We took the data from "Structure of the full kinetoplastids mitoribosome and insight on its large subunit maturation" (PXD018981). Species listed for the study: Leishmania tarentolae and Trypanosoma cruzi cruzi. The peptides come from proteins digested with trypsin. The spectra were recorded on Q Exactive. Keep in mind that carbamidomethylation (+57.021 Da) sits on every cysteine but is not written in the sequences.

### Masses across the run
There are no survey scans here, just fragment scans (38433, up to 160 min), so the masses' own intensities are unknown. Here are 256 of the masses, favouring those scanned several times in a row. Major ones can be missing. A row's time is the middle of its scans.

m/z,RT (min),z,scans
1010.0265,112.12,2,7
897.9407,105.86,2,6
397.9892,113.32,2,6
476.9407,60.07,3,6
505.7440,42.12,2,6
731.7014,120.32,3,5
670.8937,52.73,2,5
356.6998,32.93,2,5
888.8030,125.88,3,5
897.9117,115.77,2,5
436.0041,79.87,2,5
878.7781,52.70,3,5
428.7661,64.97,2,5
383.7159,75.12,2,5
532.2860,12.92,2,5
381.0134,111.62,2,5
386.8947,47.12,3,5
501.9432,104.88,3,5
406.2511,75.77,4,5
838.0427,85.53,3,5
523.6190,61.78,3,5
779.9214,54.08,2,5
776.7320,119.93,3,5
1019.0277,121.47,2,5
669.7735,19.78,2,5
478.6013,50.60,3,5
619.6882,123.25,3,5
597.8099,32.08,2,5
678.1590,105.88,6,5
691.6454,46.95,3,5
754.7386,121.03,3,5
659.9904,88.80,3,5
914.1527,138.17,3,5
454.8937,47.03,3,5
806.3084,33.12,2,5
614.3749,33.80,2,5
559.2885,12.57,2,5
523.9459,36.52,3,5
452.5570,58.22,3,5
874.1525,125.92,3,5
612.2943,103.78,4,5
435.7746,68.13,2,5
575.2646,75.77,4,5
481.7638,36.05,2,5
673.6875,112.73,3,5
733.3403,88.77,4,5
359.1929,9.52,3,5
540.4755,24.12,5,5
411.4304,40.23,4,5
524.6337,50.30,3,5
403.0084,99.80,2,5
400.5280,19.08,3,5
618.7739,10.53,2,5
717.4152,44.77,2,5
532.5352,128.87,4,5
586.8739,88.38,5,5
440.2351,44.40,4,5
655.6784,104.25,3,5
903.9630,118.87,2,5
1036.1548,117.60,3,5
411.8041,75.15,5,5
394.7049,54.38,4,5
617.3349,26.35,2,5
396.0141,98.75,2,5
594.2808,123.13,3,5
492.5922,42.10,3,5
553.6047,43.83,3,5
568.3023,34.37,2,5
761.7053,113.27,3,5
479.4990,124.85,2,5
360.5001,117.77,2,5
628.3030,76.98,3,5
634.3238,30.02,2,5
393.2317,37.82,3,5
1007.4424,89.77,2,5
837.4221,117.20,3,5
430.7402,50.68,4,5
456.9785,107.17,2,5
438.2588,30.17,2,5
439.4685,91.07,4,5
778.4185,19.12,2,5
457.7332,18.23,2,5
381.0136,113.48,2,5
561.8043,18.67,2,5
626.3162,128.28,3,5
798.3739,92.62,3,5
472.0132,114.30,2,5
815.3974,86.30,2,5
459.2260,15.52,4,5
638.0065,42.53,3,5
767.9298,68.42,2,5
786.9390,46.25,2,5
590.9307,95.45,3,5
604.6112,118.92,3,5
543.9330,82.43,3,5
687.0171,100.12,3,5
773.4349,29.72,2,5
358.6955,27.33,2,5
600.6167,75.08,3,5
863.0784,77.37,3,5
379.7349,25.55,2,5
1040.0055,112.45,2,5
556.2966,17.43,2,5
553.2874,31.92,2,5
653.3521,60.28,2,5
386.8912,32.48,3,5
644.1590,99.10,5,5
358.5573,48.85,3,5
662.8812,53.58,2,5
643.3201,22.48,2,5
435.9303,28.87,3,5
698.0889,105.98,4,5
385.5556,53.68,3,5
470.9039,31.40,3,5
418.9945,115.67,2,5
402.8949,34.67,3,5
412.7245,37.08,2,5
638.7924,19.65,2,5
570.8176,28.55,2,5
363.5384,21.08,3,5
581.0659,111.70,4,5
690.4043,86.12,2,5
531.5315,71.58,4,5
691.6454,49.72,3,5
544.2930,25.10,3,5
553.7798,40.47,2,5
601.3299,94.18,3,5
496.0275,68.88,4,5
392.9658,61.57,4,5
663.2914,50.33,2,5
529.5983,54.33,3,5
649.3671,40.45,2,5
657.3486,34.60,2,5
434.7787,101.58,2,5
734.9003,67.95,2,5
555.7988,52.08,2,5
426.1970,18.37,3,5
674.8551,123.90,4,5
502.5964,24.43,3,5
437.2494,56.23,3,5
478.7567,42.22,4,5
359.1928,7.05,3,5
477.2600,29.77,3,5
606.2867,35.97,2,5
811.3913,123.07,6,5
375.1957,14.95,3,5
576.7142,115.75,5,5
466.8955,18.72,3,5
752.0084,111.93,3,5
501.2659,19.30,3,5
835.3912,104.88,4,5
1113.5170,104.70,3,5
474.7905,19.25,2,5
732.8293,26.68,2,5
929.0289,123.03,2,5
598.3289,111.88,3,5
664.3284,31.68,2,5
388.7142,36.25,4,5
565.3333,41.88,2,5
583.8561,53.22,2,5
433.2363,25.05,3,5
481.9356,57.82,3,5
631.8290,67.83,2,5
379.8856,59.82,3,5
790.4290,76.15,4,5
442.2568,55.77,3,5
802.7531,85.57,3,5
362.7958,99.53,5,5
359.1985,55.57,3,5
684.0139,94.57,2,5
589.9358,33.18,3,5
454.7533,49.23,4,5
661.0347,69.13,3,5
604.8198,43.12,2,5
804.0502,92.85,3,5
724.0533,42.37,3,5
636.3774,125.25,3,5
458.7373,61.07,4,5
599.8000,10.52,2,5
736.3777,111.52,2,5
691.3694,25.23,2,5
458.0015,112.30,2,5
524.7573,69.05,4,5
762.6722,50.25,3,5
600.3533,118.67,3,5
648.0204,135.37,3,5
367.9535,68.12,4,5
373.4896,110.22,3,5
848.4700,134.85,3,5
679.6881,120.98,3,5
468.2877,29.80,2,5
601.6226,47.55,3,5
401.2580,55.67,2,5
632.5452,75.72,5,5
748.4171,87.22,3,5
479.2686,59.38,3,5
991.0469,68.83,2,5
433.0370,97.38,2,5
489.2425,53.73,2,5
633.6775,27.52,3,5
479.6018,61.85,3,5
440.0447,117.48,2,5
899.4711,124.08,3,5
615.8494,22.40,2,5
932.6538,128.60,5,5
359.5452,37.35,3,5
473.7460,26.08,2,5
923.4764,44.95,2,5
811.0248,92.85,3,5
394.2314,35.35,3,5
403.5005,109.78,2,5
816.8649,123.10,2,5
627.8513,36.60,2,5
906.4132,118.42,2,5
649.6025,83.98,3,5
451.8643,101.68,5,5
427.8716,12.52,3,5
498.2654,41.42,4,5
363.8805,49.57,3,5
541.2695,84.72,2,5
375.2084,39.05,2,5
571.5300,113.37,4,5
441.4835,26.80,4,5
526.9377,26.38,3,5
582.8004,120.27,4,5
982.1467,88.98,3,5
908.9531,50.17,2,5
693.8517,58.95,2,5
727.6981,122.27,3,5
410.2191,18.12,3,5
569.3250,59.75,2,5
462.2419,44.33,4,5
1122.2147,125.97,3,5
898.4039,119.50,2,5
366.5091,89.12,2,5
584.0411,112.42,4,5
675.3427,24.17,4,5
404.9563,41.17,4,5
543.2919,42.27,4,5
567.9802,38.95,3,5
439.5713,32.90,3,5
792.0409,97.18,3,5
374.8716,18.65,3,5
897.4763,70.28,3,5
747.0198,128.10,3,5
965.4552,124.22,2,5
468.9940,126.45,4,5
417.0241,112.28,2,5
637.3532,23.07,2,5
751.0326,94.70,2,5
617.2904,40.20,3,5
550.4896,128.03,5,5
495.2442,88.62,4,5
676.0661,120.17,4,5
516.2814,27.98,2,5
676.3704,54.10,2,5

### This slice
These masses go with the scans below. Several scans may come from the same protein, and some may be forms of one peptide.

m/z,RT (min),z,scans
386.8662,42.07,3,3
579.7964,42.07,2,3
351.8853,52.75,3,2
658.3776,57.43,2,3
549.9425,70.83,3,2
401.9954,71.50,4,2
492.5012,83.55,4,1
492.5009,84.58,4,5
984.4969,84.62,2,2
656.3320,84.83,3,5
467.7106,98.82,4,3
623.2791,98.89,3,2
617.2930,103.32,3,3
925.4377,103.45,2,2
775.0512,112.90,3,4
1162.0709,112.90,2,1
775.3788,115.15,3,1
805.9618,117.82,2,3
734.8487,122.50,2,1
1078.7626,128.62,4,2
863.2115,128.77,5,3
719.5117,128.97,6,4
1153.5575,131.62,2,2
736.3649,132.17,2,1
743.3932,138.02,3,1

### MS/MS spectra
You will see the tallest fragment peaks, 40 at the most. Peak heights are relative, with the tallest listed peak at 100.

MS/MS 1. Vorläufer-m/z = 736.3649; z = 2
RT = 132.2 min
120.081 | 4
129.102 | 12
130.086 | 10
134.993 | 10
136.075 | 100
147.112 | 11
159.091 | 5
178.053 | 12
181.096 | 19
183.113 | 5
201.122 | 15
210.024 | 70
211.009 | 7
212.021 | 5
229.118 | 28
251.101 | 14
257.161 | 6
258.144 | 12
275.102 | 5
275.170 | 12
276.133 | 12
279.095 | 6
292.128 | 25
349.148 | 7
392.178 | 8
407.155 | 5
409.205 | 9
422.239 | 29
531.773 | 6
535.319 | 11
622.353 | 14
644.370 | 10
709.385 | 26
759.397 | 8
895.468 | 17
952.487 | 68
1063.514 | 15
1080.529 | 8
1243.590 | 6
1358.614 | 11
Ranked matches:
- IDYQGWSSIFQK, probability 0.99
Fragment ions:
147.11  y1
275.17  y2
422.24  y3
535.32  y4
622.35  y5
709.39  y6
895.47  y7
952.49  y8
1080.53  y9
1243.59  y10
1358.61  y11
229.12  b2
392.18  b3
129.10  y1-H2O
130.09  y1-NH3
257.16  y2-H2O
258.14  y2-NH3
1063.51  y9-NH3
531.77  y9-H2O²⁺
201.12  a2
251.10  int. DY-CO
276.13  int. FQ
279.10  int. DY
292.13  int. YQ
349.15  int. YQG
407.16  int. DYQ
120.08  imm F
136.08  imm Y
159.09  imm W

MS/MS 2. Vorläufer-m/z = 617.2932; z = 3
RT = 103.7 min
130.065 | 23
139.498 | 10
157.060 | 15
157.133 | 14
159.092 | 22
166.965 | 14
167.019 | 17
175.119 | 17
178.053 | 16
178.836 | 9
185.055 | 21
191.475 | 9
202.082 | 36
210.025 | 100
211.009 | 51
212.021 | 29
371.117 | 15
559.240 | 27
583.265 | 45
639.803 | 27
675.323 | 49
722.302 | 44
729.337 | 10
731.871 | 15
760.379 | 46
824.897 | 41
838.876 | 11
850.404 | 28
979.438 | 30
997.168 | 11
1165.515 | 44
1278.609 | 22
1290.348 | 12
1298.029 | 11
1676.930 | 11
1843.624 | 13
Ranked matches:
- SNEGLALWEKYCHSR, probability 0.99
Fragment ions:
175.12  y1
559.24  y4
722.30  y5
850.40  y6
979.44  y7
1165.52  y8
583.27  y8²⁺
1278.61  y9
639.80  y9²⁺
675.32  y10²⁺
731.87  y11²⁺
760.38  y12²⁺
824.90  y13²⁺
202.08  b2
185.06  b2-NH3
371.12  b4-NH3
159.09  imm W

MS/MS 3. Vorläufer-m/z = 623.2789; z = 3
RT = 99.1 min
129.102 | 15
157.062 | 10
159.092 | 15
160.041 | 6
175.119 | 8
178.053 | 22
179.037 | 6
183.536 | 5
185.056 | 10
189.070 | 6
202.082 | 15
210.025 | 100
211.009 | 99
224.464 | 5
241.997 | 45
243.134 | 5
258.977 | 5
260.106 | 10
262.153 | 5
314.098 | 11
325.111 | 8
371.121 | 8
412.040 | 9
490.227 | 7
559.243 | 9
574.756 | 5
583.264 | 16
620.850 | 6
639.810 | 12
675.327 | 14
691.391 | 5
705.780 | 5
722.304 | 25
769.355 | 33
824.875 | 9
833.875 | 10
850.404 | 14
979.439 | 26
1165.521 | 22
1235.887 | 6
Ranked matches:
- SNEGMALWEKYCHSR, probability 0.99
Fragment ions:
175.12  y1
262.15  y2
559.24  y4
722.30  y5
850.40  y6
979.44  y7
490.23  y7²⁺
1165.52  y8
583.26  y8²⁺
639.81  y9²⁺
675.33  y10²⁺
769.36  y12²⁺
833.88  y13²⁺
202.08  b2
574.76  y8-NH3²⁺
824.88  y13-H2O²⁺
185.06  b2-NH3
314.10  b3-NH3
371.12  b4-NH3
189.07  int. GM
260.11  int. GMA
159.09  imm W

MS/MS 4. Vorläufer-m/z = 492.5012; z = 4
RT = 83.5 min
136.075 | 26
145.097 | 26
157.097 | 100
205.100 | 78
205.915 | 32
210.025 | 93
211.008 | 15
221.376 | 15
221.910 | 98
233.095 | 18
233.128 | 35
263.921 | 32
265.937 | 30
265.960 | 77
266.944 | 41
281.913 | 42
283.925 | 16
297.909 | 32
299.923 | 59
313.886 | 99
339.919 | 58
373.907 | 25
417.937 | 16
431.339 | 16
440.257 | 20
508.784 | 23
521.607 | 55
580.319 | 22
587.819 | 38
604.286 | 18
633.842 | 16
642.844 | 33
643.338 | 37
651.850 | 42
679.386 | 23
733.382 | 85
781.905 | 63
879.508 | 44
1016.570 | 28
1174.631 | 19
Ranked matches:
- TMTAPYQSAHSLVNKYR, probability 0.99
Fragment ions:
580.32  y4
679.39  y5
879.51  y7
440.26  y7²⁺
1016.57  y8
508.78  y8²⁺
1174.63  y10
587.82  y10²⁺
651.85  y11²⁺
733.38  y12²⁺
781.91  y13²⁺
521.61  y13³⁺
233.10  b2
642.84  y11-H2O²⁺
643.34  y11-NH3²⁺
205.10  a2
136.08  imm Y

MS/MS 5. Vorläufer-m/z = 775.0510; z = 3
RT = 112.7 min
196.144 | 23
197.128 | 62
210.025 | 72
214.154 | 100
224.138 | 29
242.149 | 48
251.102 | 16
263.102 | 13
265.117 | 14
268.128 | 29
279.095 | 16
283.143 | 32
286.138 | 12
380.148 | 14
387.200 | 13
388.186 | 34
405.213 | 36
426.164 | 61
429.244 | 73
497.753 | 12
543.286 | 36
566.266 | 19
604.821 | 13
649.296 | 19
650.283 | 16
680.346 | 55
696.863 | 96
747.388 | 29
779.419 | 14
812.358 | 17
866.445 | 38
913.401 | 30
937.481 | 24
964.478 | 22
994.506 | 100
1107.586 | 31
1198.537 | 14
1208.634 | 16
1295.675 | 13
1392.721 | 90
Ranked matches:
- QLYFDYTPSTLGASVHNPNAK, probability 0.99
Fragment ions:
429.24  y4
543.29  y5
680.35  y6
779.42  y7
866.45  y8
937.48  y9
994.51  y10
497.75  y10²⁺
1107.59  y11
1208.63  y12
604.82  y12²⁺
1295.68  y13
1392.72  y14
696.86  y14²⁺
747.39  y15²⁺
242.15  b2
405.21  b3
224.14  b2-H2O
387.20  b3-H2O
388.19  b3-NH3
649.30  b5-H2O
650.28  b5-NH3
812.36  b6-H2O
913.40  b7-H2O
1198.54  b10-H2O
214.15  a2
251.10  int. DY-CO
263.10  int. FD
265.12  int. YT
268.13  int. TPS-H2O
279.10  int. DY
286.14  int. TPS
426.16  int. YFD

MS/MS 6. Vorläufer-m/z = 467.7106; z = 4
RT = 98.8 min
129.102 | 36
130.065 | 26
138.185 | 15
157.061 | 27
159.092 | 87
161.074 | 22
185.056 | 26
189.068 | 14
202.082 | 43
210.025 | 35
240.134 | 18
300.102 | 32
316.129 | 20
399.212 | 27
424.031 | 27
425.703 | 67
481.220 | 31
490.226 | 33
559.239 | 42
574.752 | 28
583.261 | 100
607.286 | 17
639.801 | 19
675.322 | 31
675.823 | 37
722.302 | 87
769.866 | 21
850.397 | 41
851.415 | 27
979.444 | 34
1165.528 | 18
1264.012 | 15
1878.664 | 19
Same neutral mass as scan 3, in a different charge state and at about the same time. Shared peaks include that scan's y5, y6, y7, y7²⁺, y8, y8²⁺, y9²⁺ and y10²⁺.
Ranked matches:
- SNEGMALWEKYCHSR, probability 0.99
Fragment ions:
399.21  y3
559.24  y4
722.30  y5
850.40  y6
425.70  y6²⁺
979.44  y7
490.23  y7²⁺
1165.53  y8
583.26  y8²⁺
639.80  y9²⁺
675.32  y10²⁺
202.08  b2
481.22  y7-H2O²⁺
574.75  y8-NH3²⁺
185.06  b2-NH3
161.07  int. GM-CO
189.07  int. GM
316.13  int. WE
607.29  int. WEKY
159.09  imm W
675.82  y10²⁺ M+1

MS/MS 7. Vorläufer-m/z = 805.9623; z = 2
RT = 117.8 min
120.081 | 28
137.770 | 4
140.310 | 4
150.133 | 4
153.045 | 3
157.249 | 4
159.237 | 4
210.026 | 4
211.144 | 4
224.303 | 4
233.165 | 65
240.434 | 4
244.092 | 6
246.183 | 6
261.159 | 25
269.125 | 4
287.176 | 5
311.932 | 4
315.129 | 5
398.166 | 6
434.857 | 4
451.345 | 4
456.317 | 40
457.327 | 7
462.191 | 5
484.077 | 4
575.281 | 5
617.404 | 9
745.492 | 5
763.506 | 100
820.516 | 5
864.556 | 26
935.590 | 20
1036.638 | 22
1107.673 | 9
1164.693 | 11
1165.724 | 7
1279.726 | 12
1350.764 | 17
Ranked matches:
- FIADGATATPPLPLVK, probability 0.99
Fragment ions:
246.18  y2
456.32  y4
763.51  y7
864.56  y8
935.59  y9
1036.64  y10
1107.67  y11
1164.69  y12
1279.73  y13
1350.76  y14
261.16  b2
575.28  b6
233.17  a2
211.14  int. PL
244.09  int. ADG
315.13  int. ADGA
617.40  int. PPLPLV
120.08  imm F

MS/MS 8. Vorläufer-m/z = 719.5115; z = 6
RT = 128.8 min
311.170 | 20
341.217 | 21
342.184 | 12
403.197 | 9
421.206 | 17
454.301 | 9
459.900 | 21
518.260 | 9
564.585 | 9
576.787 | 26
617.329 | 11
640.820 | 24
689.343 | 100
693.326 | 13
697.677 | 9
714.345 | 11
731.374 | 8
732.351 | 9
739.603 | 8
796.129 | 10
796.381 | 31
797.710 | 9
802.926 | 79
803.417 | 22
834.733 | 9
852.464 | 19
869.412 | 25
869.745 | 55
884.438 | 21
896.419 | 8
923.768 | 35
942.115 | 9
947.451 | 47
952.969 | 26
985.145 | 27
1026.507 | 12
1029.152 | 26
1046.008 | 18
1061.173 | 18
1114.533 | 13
Ranked matches:
- VGYTPVNPDTSPMLAYSQYHWHYNLPQGMERPHGVNR, probability 0.90
Fragment ions:
576.79  y10²⁺
640.82  y11²⁺
689.34  y12²⁺
459.90  y12³⁺
884.44  y15²⁺
952.97  y16²⁺
1046.01  y17²⁺
697.68  y17³⁺
1114.53  y18²⁺
797.71  y19³⁺
869.41  y21³⁺
923.77  y22³⁺
947.45  y23³⁺
985.15  y24³⁺
1061.17  y26³⁺
421.21  b4
518.26  b5
617.33  b6
731.37  b7
403.20  b4-H2O
714.35  b7-NH3
311.17  int. PVN
342.18  int. PML
869.75  y21³⁺ M+1

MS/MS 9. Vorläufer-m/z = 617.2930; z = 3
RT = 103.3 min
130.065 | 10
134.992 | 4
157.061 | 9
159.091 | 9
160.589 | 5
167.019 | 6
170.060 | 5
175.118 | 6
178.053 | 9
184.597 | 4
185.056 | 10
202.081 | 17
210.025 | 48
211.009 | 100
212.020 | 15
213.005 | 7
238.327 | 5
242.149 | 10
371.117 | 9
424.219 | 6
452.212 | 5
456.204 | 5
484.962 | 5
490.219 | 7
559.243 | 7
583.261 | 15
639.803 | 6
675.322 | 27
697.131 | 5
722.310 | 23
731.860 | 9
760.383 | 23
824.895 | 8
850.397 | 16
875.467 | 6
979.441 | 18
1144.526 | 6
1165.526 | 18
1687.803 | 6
Same precursor as scan 2 and at about the same time. Recurring here: that scan's y7, y8, y8²⁺, y9²⁺, y10²⁺, y11²⁺, y12²⁺ and y13²⁺.
Ranked matches:
- SNEGLALWEKYCHSR, probability 0.99
Fragment ions:
175.12  y1
559.24  y4
722.31  y5
850.40  y6
979.44  y7
490.22  y7²⁺
1165.53  y8
583.26  y8²⁺
639.80  y9²⁺
675.32  y10²⁺
731.86  y11²⁺
760.38  y12²⁺
824.90  y13²⁺
202.08  b2
185.06  b2-NH3
371.12  b4-NH3
242.15  int. GLA
159.09  imm W

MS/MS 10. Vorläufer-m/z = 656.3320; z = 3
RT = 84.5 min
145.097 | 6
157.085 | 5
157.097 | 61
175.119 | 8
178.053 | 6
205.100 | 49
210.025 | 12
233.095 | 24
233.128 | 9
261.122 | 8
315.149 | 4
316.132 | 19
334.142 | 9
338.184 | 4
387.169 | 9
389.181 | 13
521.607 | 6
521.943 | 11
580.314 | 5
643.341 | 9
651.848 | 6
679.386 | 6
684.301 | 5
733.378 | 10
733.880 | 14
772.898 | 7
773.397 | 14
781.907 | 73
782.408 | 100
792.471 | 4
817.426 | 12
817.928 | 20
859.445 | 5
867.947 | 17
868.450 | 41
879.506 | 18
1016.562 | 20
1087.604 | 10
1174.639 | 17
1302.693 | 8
The same neutral mass as scan 4, in a different charge state. Recurring here: scan 4's y4, y5, y7, y8, y10, y11²⁺, y12²⁺ and y13²⁺.
Ranked matches:
- TMTAPYQSAHSLVNKYR, probability 0.99
Fragment ions:
175.12  y1
338.18  y2
580.31  y4
679.39  y5
792.47  y6
879.51  y7
1016.56  y8
1087.60  y9
1174.64  y10
1302.69  y11
651.85  y11²⁺
733.38  y12²⁺
781.91  y13²⁺
817.43  y14²⁺
867.95  y15²⁺
233.10  b2
334.14  b3
643.34  y11-NH3²⁺
772.90  y13-H2O²⁺
773.40  y13-NH3²⁺
859.45  y15-NH3²⁺
316.13  b3-H2O
387.17  b4-H2O
205.10  a2
233.13  int. PY-CO
261.12  int. PY
389.18  int. PYQ
733.88  y12²⁺ M+1
782.41  y13²⁺ M+1
817.93  y14²⁺ M+1

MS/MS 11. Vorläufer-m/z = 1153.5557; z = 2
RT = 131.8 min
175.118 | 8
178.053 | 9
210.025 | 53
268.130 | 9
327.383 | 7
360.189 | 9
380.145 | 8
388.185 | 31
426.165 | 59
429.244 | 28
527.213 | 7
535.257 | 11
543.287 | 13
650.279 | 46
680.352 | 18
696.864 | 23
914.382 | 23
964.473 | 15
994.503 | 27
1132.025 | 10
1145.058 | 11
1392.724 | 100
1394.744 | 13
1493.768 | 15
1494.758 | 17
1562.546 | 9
Relative to scan 5, the neutral mass is about 17.03 Da lighter. Recurring here: scan 5's y4, y5, y6, y10, y14 and y14²⁺. Shifted by that mass: that scan's b3 to 388.19.
Ranked matches:
- (-17.03)-QLYFDYTPSTLGASVHNPNAK, probability 0.90
Fragment ions:
429.24  y4
543.29  y5
680.35  y6
994.50  y10
1392.72  y14
696.86  y14²⁺
1493.77  y15
388.19  b3
535.26  b4
650.28  b5
914.38  b7
360.19  a3
1145.06  prec-NH3²⁺
380.15  int. DYT
426.17  int. YFD
527.21  int. FDYT

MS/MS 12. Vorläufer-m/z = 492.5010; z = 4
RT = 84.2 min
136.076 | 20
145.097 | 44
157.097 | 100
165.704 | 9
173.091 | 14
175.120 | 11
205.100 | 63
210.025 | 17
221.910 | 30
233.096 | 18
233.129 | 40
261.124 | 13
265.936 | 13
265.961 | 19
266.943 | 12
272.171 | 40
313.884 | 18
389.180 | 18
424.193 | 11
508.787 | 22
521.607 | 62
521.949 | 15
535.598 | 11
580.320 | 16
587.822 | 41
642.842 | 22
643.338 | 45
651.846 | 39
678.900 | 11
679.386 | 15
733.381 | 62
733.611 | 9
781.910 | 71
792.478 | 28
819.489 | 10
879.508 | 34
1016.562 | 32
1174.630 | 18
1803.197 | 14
The same neutral mass as scan 10, at another charge and at about the same time. The peaks in common include scan 10's y5, y6, y7, y8, y10, y11²⁺, y12²⁺ and y13²⁺.
Ranked matches:
- TMTAPYQSAHSLVNKYR, probability 0.99
Fragment ions:
175.12  y1
580.32  y4
679.39  y5
792.48  y6
879.51  y7
1016.56  y8
508.79  y8²⁺
1174.63  y10
587.82  y10²⁺
651.85  y11²⁺
733.38  y12²⁺
781.91  y13²⁺
521.61  y13³⁺
233.10  b2
642.84  y11-H2O²⁺
643.34  y11-NH3²⁺
205.10  a2
145.10  int. TA-CO
173.09  int. TA
233.13  int. PY-CO
261.12  int. PY
389.18  int. PYQ
424.19  int. QSAH
136.08  imm Y

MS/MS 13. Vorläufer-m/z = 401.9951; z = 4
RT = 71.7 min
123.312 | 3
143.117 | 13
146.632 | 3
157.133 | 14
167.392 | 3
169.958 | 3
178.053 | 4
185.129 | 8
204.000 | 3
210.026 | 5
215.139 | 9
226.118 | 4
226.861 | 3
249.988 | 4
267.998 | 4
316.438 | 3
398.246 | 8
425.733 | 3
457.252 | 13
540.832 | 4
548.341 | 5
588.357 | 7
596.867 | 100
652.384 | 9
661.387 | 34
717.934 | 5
Ranked matches:
- VALEPQLRKLPQGR, probability 0.90
Fragment ions:
457.25  y4
548.34  y9²⁺
596.87  y10²⁺
398.25  y10³⁺
661.39  y11²⁺
717.93  y12²⁺
588.36  y10-NH3²⁺
652.38  y11-H2O²⁺
143.12  a2
157.13  int. AL-CO
185.13  int. AL
226.12  int. PQ

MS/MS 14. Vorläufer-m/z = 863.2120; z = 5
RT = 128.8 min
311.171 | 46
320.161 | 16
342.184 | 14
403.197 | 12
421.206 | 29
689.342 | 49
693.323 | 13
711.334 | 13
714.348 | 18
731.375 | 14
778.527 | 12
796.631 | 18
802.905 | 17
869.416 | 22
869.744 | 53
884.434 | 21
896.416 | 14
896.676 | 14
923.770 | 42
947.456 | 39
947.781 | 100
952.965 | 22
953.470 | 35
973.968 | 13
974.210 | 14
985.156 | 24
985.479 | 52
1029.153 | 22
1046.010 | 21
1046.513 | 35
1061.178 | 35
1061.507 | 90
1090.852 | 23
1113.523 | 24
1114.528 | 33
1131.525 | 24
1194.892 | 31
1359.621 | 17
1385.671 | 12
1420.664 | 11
Same neutral mass as scan 8, at another charge and at about the same time. Shared peaks include scan 8's y16²⁺, y17²⁺, y18²⁺, y21³⁺, y22³⁺, y23³⁺, y24³⁺ and y26³⁺.
Ranked matches:
- VGYTPVNPDTSPMLAYSQYHWHYNLPQGMERPHGVNR, probability 0.90
Fragment ions:
689.34  y12²⁺
802.91  y14²⁺
884.43  y15²⁺
952.97  y16²⁺
1046.01  y17²⁺
1114.53  y18²⁺
869.42  y21³⁺
923.77  y22³⁺
1420.66  y23²⁺
947.46  y23³⁺
985.16  y24³⁺
1061.18  y26³⁺
320.16  b3
421.21  b4
731.38  b7
1131.53  b11
1359.62  b13
403.20  b4-H2O
714.35  b7-NH3
1113.52  b11-H2O
311.17  int. PVN
342.18  int. PML
869.74  y21³⁺ M+1
953.47  y16²⁺ M+1
1046.51  y17²⁺ M+1
1061.51  y26³⁺ M+1

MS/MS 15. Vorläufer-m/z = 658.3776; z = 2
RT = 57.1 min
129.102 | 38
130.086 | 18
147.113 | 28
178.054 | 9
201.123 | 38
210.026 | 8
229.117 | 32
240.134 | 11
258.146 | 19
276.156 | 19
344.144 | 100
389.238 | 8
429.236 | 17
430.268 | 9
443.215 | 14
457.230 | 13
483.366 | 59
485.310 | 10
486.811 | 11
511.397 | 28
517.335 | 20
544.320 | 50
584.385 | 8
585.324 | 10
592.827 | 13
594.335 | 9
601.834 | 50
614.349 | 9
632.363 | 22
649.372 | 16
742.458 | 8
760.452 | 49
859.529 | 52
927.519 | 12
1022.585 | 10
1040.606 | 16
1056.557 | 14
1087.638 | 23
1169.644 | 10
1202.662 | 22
Ranked matches:
- IDDIVKDKIEK, probability 0.99
Fragment ions:
147.11  y1
276.16  y2
389.24  y3
517.34  y4
632.36  y5
760.45  y6
859.53  y7
430.27  y7²⁺
486.81  y8²⁺
1087.64  y9
544.32  y9²⁺
1202.66  y10
601.83  y10²⁺
229.12  b2
344.14  b3
457.23  b4
927.52  b8
1040.61  b9
1169.64  b10
585.32  b10²⁺
129.10  y1-H2O
130.09  y1-NH3
258.15  y2-H2O
614.35  y5-H2O
742.46  y6-H2O
592.83  y10-H2O²⁺
1022.59  b9-H2O
201.12  a2
429.24  a4
649.37  prec-H2O²⁺
443.22  int. DDIV
485.31  int. KDKI

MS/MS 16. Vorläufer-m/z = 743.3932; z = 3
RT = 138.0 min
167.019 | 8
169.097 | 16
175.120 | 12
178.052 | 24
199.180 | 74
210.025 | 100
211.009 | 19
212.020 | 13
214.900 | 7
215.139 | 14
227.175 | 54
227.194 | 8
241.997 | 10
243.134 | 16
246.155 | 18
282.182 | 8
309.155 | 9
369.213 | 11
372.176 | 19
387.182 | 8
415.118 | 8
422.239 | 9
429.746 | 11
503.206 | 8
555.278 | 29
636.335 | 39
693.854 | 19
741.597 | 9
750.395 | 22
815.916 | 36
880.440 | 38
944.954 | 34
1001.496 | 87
Ranked matches:
- LILEEMLDVQADLDRVEAR, probability 0.99
Fragment ions:
175.12  y1
246.16  y2
429.75  y7²⁺
636.34  y11²⁺
693.85  y12²⁺
750.40  y13²⁺
815.92  y14²⁺
880.44  y15²⁺
944.95  y16²⁺
1001.50  y17²⁺
227.18  b2
199.18  a2
215.14  int. LE-CO
243.13  int. LE
372.18  int. LEE

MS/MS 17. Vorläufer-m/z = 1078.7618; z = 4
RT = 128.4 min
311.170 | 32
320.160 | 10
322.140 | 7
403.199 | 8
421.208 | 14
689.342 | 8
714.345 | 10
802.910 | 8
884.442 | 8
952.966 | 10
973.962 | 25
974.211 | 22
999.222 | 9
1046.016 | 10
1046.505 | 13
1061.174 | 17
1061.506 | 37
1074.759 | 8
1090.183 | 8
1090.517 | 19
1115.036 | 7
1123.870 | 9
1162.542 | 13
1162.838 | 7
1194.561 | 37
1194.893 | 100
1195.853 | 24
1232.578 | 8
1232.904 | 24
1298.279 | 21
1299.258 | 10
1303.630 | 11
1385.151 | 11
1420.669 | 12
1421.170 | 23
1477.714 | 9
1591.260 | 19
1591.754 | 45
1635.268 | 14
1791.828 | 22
The same neutral mass as scan 14, in a different charge state and at about the same time. The peaks in common include scan 14's b4, y12²⁺, y14²⁺, y15²⁺, y16²⁺, y17²⁺, y23²⁺ and y26³⁺.
Ranked matches:
- VGYTPVNPDTSPMLAYSQYHWHYNLPQGMERPHGVNR, probability 0.90
Fragment ions:
689.34  y12²⁺
802.91  y14²⁺
884.44  y15²⁺
952.97  y16²⁺
1046.02  y17²⁺
1303.63  y21²⁺
1385.15  y22²⁺
1420.67  y23²⁺
1591.26  y26²⁺
1061.17  y26³⁺
1090.18  y27³⁺
1123.87  y28³⁺
1194.56  y30³⁺
1232.58  y31³⁺
320.16  b3
421.21  b4
403.20  b4-H2O
714.35  b7-NH3
311.17  int. PVN
322.14  int. GYT
1061.51  y26³⁺ M+1
1090.52  y27³⁺ M+1
1194.89  y30³⁺ M+1
1232.90  y31³⁺ M+1
1421.17  y23²⁺ M+1
1591.75  y26²⁺ M+1

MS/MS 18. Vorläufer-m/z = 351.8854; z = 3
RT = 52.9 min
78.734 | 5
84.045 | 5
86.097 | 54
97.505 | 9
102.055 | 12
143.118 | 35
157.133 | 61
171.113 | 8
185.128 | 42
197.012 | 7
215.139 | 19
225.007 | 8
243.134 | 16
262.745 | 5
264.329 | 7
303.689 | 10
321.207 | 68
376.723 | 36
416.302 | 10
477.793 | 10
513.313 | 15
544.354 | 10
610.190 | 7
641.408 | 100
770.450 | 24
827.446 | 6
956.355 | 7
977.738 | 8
Ranked matches:
- VALEPQLRK, probability 0.99
Fragment ions:
416.30  y3
544.35  y4
641.41  y5
321.21  y5²⁺
770.45  y6
477.79  y8²⁺
171.11  b2
376.72  y6-H2O²⁺
143.12  a2
157.13  int. AL-CO
185.13  int. AL
215.14  int. LE-CO
243.13  int. LE
84.05  imm E-H2O
86.10  imm L/I
102.06  imm E

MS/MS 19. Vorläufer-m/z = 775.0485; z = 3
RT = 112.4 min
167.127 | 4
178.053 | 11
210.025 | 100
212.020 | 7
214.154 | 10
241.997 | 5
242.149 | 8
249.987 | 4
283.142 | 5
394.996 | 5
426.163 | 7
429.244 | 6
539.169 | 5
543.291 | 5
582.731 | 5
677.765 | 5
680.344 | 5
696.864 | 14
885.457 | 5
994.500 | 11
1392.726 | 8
Same precursor as scan 5 and at about the same time. The peaks in common include scan 5's b2, y4, y5, y6, y10, y14 and y14²⁺.
Ranked matches:
- QLYFDYTPSTLGASVHNPNAK, probability 0.90
Fragment ions:
429.24  y4
543.29  y5
680.34  y6
994.50  y10
1392.73  y14
696.86  y14²⁺
242.15  b2
214.15  a2
426.16  int. YFD

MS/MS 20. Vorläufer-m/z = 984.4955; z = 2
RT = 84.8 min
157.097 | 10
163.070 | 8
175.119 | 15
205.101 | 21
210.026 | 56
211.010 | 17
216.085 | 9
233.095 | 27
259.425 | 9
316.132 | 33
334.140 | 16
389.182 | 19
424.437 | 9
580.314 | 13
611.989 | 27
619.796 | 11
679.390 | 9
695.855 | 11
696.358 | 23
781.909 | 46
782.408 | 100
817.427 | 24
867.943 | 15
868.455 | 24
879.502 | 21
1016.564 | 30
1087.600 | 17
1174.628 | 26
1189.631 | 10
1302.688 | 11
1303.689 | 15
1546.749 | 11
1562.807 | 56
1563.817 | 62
Ranked matches:
- TMTAPYQSAHSLVNKYR via the M+1 peak, probability 0.99
Fragment ions:
175.12  y1
580.31  y4
679.39  y5
879.50  y7
1016.56  y8
1087.60  y9
1174.63  y10
1302.69  y11
1562.81  y13
781.91  y13²⁺
817.43  y14²⁺
867.94  y15²⁺
233.10  b2
334.14  b3
316.13  b3-H2O
205.10  a2
389.18  int. PYQ
782.41  y13²⁺ M+1
1303.69  y11 M+1
1563.82  y13 M+1

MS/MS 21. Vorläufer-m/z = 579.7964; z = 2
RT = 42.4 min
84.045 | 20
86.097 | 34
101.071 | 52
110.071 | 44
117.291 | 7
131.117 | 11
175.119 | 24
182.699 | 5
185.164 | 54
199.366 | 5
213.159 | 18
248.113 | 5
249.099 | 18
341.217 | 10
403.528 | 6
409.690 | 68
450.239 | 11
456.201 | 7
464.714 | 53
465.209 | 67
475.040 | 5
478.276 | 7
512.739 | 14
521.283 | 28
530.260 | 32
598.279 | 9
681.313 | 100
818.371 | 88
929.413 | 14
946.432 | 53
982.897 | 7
Ranked matches:
- VLQHCAFQR, probability 0.99
Fragment ions:
175.12  y1
521.28  y4
681.31  y5
818.37  y6
409.69  y6²⁺
946.43  y7
530.26  y8²⁺
213.16  b2
341.22  b3
478.28  b4
929.41  y7-NH3
465.21  y7-NH3²⁺
185.16  a2
84.05  imm Q-NH3
86.10  imm L/I
101.07  imm Q
110.07  imm H

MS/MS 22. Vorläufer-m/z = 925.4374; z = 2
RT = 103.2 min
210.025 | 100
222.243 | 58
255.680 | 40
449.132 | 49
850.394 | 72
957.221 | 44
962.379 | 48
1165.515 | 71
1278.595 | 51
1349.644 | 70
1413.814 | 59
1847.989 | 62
The same neutral mass as scan 2, in a different charge state and at about the same time. Shared peaks include scan 2's y6, y8 and y9.
Ranked matches:
- SNEGLALWEKYCHSR, probability 0.90
Fragment ions:
850.39  y6
1165.52  y8
1278.60  y9
1349.64  y10

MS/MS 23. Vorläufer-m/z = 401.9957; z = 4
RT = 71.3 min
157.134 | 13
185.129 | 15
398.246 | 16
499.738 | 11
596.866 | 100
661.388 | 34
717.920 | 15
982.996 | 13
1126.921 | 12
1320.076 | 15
The same precursor as scan 13 and at about the same time. Shared peaks include scan 13's y10²⁺, y10³⁺, y11²⁺ and y12²⁺.
Ranked matches:
- VALEPQLRKLPQGR, probability 0.60
- other, probability 0.40
Fragment ions:
596.87  y10²⁺
398.25  y10³⁺
661.39  y11²⁺
717.92  y12²⁺
157.13  int. AL-CO
185.13  int. AL

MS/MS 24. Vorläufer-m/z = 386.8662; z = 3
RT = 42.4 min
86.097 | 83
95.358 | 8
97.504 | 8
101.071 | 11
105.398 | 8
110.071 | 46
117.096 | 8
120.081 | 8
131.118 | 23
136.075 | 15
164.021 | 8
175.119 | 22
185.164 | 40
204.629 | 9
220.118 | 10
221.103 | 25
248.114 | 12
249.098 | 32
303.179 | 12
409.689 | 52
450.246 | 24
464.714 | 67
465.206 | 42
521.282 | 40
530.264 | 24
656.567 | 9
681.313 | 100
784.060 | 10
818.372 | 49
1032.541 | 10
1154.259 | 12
Same neutral mass as scan 21, at another charge and at about the same time. Recurring here: that scan's y1, y4, y5, y6, y6²⁺ and y8²⁺.
Ranked matches:
- VLQHCAFQR, probability 0.99
Fragment ions:
175.12  y1
303.18  y2
450.25  y3
521.28  y4
681.31  y5
818.37  y6
409.69  y6²⁺
530.26  y8²⁺
465.21  y7-NH3²⁺
185.16  a2
86.10  imm L/I
101.07  imm Q
110.07  imm H
120.08  imm F

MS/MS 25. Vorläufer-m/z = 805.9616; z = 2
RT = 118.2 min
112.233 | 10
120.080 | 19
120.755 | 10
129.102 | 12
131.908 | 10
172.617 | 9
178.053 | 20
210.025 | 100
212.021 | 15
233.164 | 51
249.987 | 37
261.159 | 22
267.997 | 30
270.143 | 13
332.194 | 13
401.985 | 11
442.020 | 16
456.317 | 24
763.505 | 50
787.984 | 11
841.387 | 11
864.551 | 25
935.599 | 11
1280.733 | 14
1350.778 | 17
The same precursor as scan 7 and at about the same time. The peaks in common include scan 7's b2, y4, y7, y8 and y9.
Ranked matches:
- FIADGATATPPLPLVK, probability 0.90
Fragment ions:
456.32  y4
763.51  y7
864.55  y8
935.60  y9
261.16  b2
332.19  b3
129.10  y1-H2O
233.16  a2
270.14  int. ATP
120.08  imm F

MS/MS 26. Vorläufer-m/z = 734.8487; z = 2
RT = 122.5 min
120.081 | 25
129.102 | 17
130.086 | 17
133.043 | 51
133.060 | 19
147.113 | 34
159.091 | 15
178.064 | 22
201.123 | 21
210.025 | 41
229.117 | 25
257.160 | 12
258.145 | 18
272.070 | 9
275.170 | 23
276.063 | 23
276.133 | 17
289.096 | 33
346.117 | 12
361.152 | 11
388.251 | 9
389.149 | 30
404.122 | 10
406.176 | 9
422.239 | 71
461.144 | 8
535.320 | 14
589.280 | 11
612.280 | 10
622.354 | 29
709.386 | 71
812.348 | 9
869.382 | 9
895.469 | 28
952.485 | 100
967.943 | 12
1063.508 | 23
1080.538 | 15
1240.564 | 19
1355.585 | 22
Ranked matches:
- IDCQGWSSIFQK, probability 0.99
Fragment ions:
147.11  y1
275.17  y2
422.24  y3
535.32  y4
622.35  y5
709.39  y6
895.47  y7
952.49  y8
1080.54  y9
1240.56  y10
1355.59  y11
229.12  b2
389.15  b3
129.10  y1-H2O
130.09  y1-NH3
257.16  y2-H2O
258.15  y2-NH3
1063.51  y9-NH3
612.28  y10-NH3²⁺
201.12  a2
361.15  a3
276.06  int. DC
276.13  int. FQ
289.10  int. CQ
346.12  int. CQG
404.12  int. DCQ
461.14  int. DCQG
120.08  imm F
133.04  imm C(cam)
159.09  imm W

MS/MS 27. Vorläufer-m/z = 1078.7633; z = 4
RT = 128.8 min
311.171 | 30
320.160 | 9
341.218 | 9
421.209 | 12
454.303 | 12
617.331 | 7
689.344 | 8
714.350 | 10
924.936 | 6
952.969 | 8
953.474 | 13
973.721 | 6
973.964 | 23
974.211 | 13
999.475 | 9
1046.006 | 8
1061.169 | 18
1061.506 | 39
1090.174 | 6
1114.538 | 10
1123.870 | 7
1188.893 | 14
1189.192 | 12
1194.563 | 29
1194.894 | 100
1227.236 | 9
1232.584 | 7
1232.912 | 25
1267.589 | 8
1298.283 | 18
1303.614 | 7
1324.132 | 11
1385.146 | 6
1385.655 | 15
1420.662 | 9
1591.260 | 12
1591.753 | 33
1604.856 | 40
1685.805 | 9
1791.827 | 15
The same neutral mass as scan 14, in a different charge state and at about the same time. Shared peaks include scan 14's b3, b4, y12²⁺, y16²⁺, y17²⁺, y18²⁺, y23²⁺ and y26³⁺.
Ranked matches:
- VGYTPVNPDTSPMLAYSQYHWHYNLPQGMERPHGVNR, probability 0.90
Fragment ions:
689.34  y12²⁺
952.97  y16²⁺
1046.01  y17²⁺
1114.54  y18²⁺
1303.61  y21²⁺
1385.15  y22²⁺
1420.66  y23²⁺
1591.26  y26²⁺
1061.17  y26³⁺
1090.17  y27³⁺
1123.87  y28³⁺
1194.56  y30³⁺
1232.58  y31³⁺
320.16  b3
421.21  b4
617.33  b6
714.35  b7-NH3
311.17  int. PVN
953.47  y16²⁺ M+1
1061.51  y26³⁺ M+1
1194.89  y30³⁺ M+1
1232.91  y31³⁺ M+1
1385.66  y22²⁺ M+1
1591.75  y26²⁺ M+1

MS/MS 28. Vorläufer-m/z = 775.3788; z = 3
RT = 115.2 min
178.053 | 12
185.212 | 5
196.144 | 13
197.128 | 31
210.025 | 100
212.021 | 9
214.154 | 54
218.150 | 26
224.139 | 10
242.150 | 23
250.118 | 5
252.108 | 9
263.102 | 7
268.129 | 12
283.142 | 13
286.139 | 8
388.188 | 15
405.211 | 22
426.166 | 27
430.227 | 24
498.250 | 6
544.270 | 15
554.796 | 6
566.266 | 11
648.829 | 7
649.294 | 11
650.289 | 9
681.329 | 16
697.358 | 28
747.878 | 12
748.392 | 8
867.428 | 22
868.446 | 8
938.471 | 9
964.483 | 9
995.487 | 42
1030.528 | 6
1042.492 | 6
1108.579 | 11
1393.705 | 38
Relative to scan 5, this peptide measures about 0.98 Da heavier. Shared peaks include scan 5's b2 and b3. Moved by the same mass: scan 5's y4 to 430.23, y5 to 544.27, y6 to 681.33, y8 to 867.43, y9 to 938.47.
Ranked matches:
- QLYFDYTPSTLGASVHNPN(+0.98)AK, probability 0.98
Fragment ions:
218.15  y2
430.23  y4
544.27  y5
681.33  y6
867.43  y8
938.47  y9
995.49  y10
498.25  y10²⁺
1108.58  y11
554.80  y11²⁺
648.83  y13²⁺
1393.71  y14
697.36  y14²⁺
747.88  y15²⁺
242.15  b2
405.21  b3
224.14  b2-H2O
388.19  b3-NH3
649.29  b5-H2O
650.29  b5-NH3
214.15  a2
252.11  int. HN
263.10  int. FD
268.13  int. TPS-H2O
286.14  int. TPS
426.17  int. YFD

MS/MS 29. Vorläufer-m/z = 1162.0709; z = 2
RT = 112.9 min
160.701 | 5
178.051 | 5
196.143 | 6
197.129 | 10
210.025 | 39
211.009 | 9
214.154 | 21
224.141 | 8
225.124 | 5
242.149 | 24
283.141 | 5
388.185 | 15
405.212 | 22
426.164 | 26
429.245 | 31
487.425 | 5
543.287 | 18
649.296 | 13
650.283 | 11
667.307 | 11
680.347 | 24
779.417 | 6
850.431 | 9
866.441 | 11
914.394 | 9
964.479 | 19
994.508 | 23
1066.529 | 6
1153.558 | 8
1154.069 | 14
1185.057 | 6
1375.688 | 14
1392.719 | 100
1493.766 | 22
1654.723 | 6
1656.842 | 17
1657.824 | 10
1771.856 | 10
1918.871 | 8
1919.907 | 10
The same neutral mass as scan 19, at another charge. The peaks in common include that scan's b2, y4, y5, y6, y10 and y14.
Ranked matches:
- QLYFDYTPSTLGASVHNPNAK, probability 0.99
Fragment ions:
429.25  y4
543.29  y5
680.35  y6
779.42  y7
866.44  y8
994.51  y10
1392.72  y14
1493.77  y15
1656.84  y16
1771.86  y17
242.15  b2
405.21  b3
667.31  b5
1375.69  y14-NH3
224.14  b2-H2O
225.12  b2-NH3
388.19  b3-NH3
649.30  b5-H2O
650.28  b5-NH3
914.39  b7-NH3
214.15  a2
1153.56  prec-NH3²⁺
283.14  int. PNA
426.16  int. YFD
1154.07  prec-NH3²⁺ M+1

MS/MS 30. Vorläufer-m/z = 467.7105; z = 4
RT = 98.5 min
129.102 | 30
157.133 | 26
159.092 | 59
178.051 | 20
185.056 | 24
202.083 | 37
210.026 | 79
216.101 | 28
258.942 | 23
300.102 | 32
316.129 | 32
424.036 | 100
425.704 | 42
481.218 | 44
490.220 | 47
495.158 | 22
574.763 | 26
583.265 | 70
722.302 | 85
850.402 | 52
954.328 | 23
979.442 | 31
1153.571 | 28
The same precursor as scan 6 and at about the same time. Recurring here: scan 6's b2, y5, y6, y6²⁺, y7, y7²⁺ and y8²⁺.
Ranked matches:
- SNEGMALWEKYCHSR, probability 0.90
Fragment ions:
722.30  y5
850.40  y6
425.70  y6²⁺
979.44  y7
490.22  y7²⁺
583.27  y8²⁺
202.08  b2
481.22  y7-H2O²⁺
185.06  b2-NH3
316.13  int. WE
159.09  imm W

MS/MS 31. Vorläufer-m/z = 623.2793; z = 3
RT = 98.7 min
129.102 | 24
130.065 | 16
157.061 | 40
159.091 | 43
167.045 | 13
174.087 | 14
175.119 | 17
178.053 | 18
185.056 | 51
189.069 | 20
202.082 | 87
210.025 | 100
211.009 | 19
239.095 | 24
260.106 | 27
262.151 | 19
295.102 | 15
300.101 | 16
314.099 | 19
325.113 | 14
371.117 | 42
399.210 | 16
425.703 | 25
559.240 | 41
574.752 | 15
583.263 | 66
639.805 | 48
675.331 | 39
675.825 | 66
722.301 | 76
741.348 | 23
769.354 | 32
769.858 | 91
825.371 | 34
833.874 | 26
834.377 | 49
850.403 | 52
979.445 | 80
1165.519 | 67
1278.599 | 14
Same precursor as scan 3 and at about the same time. Recurring here: scan 3's y5, y6, y7, y8, y8²⁺, y9²⁺, y12²⁺ and y13²⁺.
Ranked matches:
- SNEGMALWEKYCHSR, probability 0.99
Fragment ions:
175.12  y1
262.15  y2
399.21  y3
559.24  y4
722.30  y5
850.40  y6
425.70  y6²⁺
979.45  y7
1165.52  y8
583.26  y8²⁺
1278.60  y9
639.81  y9²⁺
769.35  y12²⁺
833.87  y13²⁺
202.08  b2
574.75  y8-NH3²⁺
825.37  y13-NH3²⁺
185.06  b2-NH3
314.10  b3-NH3
371.12  b4-NH3
174.09  a2
189.07  int. GM
260.11  int. GMA
159.09  imm W
834.38  y13²⁺ M+1

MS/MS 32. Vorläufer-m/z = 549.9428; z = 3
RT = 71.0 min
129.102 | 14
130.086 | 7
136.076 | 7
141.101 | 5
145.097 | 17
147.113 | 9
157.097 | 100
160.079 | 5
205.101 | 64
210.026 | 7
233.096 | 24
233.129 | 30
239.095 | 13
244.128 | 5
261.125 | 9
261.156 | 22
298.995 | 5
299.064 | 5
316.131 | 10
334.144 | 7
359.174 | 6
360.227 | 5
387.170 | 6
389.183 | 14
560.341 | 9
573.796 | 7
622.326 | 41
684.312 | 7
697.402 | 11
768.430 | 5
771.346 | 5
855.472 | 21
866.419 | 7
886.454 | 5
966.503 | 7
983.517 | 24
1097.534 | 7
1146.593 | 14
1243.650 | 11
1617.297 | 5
Compared with scan 10, this peptide measures about 319.17 Da lighter. The peaks in common include that scan's b2 and b3. Shifted by that mass: scan 10's y5 to 360.23 (y3 here), y7 to 560.34 (y5 here), y8 to 697.40 (y6 here), y9 to 768.43 (y7 here), y10 to 855.47 (y8 here).
Ranked matches:
- TMTAPYQSAHSLVNK, probability 0.99
Fragment ions:
147.11  y1
261.16  y2
360.23  y3
560.34  y5
697.40  y6
768.43  y7
855.47  y8
983.52  y9
1146.59  y10
573.80  y10²⁺
1243.65  y11
622.33  y11²⁺
233.10  b2
334.14  b3
129.10  y1-H2O
130.09  y1-NH3
244.13  y2-NH3
966.50  y9-NH3
316.13  b3-H2O
387.17  b4-H2O
205.10  a2
233.13  int. PY-CO
261.13  int. PY
389.18  int. PYQ
684.31  int. PYQSAH
136.08  imm Y

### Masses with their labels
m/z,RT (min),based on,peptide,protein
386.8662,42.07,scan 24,VLQHCAFQR,Uncharacterized protein (A0A7J6YIU3)
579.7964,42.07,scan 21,VLQHCAFQR,Uncharacterized protein (A0A7J6YIU3)
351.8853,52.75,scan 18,VALEPQLRK,Uncharacterized protein (A0A7J6YIU3)
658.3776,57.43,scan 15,IDDIVKDKIEK,Uncharacterized protein (A0A7J6YIU3)
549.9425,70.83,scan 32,TMTAPYQSAHSLVNK,Uncharacterized protein (A0A7J6YIU3)
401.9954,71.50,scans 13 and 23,VALEPQLRKLPQGR,Uncharacterized protein (A0A7J6YIU3)
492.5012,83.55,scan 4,TMTAPYQSAHSLVNKYR,Uncharacterized protein (A0A7J6YIU3)
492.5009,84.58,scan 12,TMTAPYQSAHSLVNKYR,Uncharacterized protein (A0A7J6YIU3)
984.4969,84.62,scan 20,TMTAPYQSAHSLVNKYR via the M+1 peak,Uncharacterized protein (A0A7J6YIU3)
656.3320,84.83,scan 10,TMTAPYQSAHSLVNKYR,Uncharacterized protein (A0A7J6YIU3)
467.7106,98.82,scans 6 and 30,SNEGMALWEKYCHSR,a variant or close relative of Uncharacterized protein (A0A7J6YIU3)
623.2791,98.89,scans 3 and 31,SNEGMALWEKYCHSR,a variant or close relative of Uncharacterized protein (A0A7J6YIU3)
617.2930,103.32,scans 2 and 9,SNEGLALWEKYCHSR,Uncharacterized protein (A0A7J6YIU3)
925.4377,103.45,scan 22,SNEGLALWEKYCHSR,Uncharacterized protein (A0A7J6YIU3)
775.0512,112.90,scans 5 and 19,QLYFDYTPSTLGASVHNPNAK,Uncharacterized protein (A0A7J6YIU3)
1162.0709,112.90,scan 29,QLYFDYTPSTLGASVHNPNAK,Uncharacterized protein (A0A7J6YIU3)
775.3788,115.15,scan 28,QLYFDYTPSTLGASVHNPN(+0.98)AK,Uncharacterized protein (A0A7J6YIU3)
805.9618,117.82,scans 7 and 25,FIADGATATPPLPLVK,Uncharacterized protein (A0A7J6YIU3)
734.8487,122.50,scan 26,IDCQGWSSIFQK,Uncharacterized protein (A0A7J6YIU3)
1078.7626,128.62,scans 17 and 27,VGYTPVNPDTSPMLAYSQYHWHYNLPQGMERPHGVNR,Uncharacterized protein (A0A7J6YIU3)
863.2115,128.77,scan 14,VGYTPVNPDTSPMLAYSQYHWHYNLPQGMERPHGVNR,Uncharacterized protein (A0A7J6YIU3)
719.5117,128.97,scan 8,VGYTPVNPDTSPMLAYSQYHWHYNLPQGMERPHGVNR,Uncharacterized protein (A0A7J6YIU3)
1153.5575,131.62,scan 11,(-17.03)-QLYFDYTPSTLGASVHNPNAK,Uncharacterized protein (A0A7J6YIU3)
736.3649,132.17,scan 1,IDYQGWSSIFQK,a variant or close relative of Uncharacterized protein (A0A7J6YIU3)
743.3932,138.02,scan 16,LILEEMLDVQADLDRVEAR,Uncharacterized protein (A0A7J6YIU3)

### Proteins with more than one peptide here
- Scans 1, 2, 3, 4, 5, 6, 7, 8, 9, 10, 11, 12, 13, 14, 15, 16, 17, 18, 19, 20, 21, 22, 24, 25, 26, 27, 28, 29, 30, 31 and 32: 14 peptides of Uncharacterized protein (ECC02_000126, A0A7J6YIU3, Trypanosoma cruzi) or of its close relatives. Scan 23 may belong here too.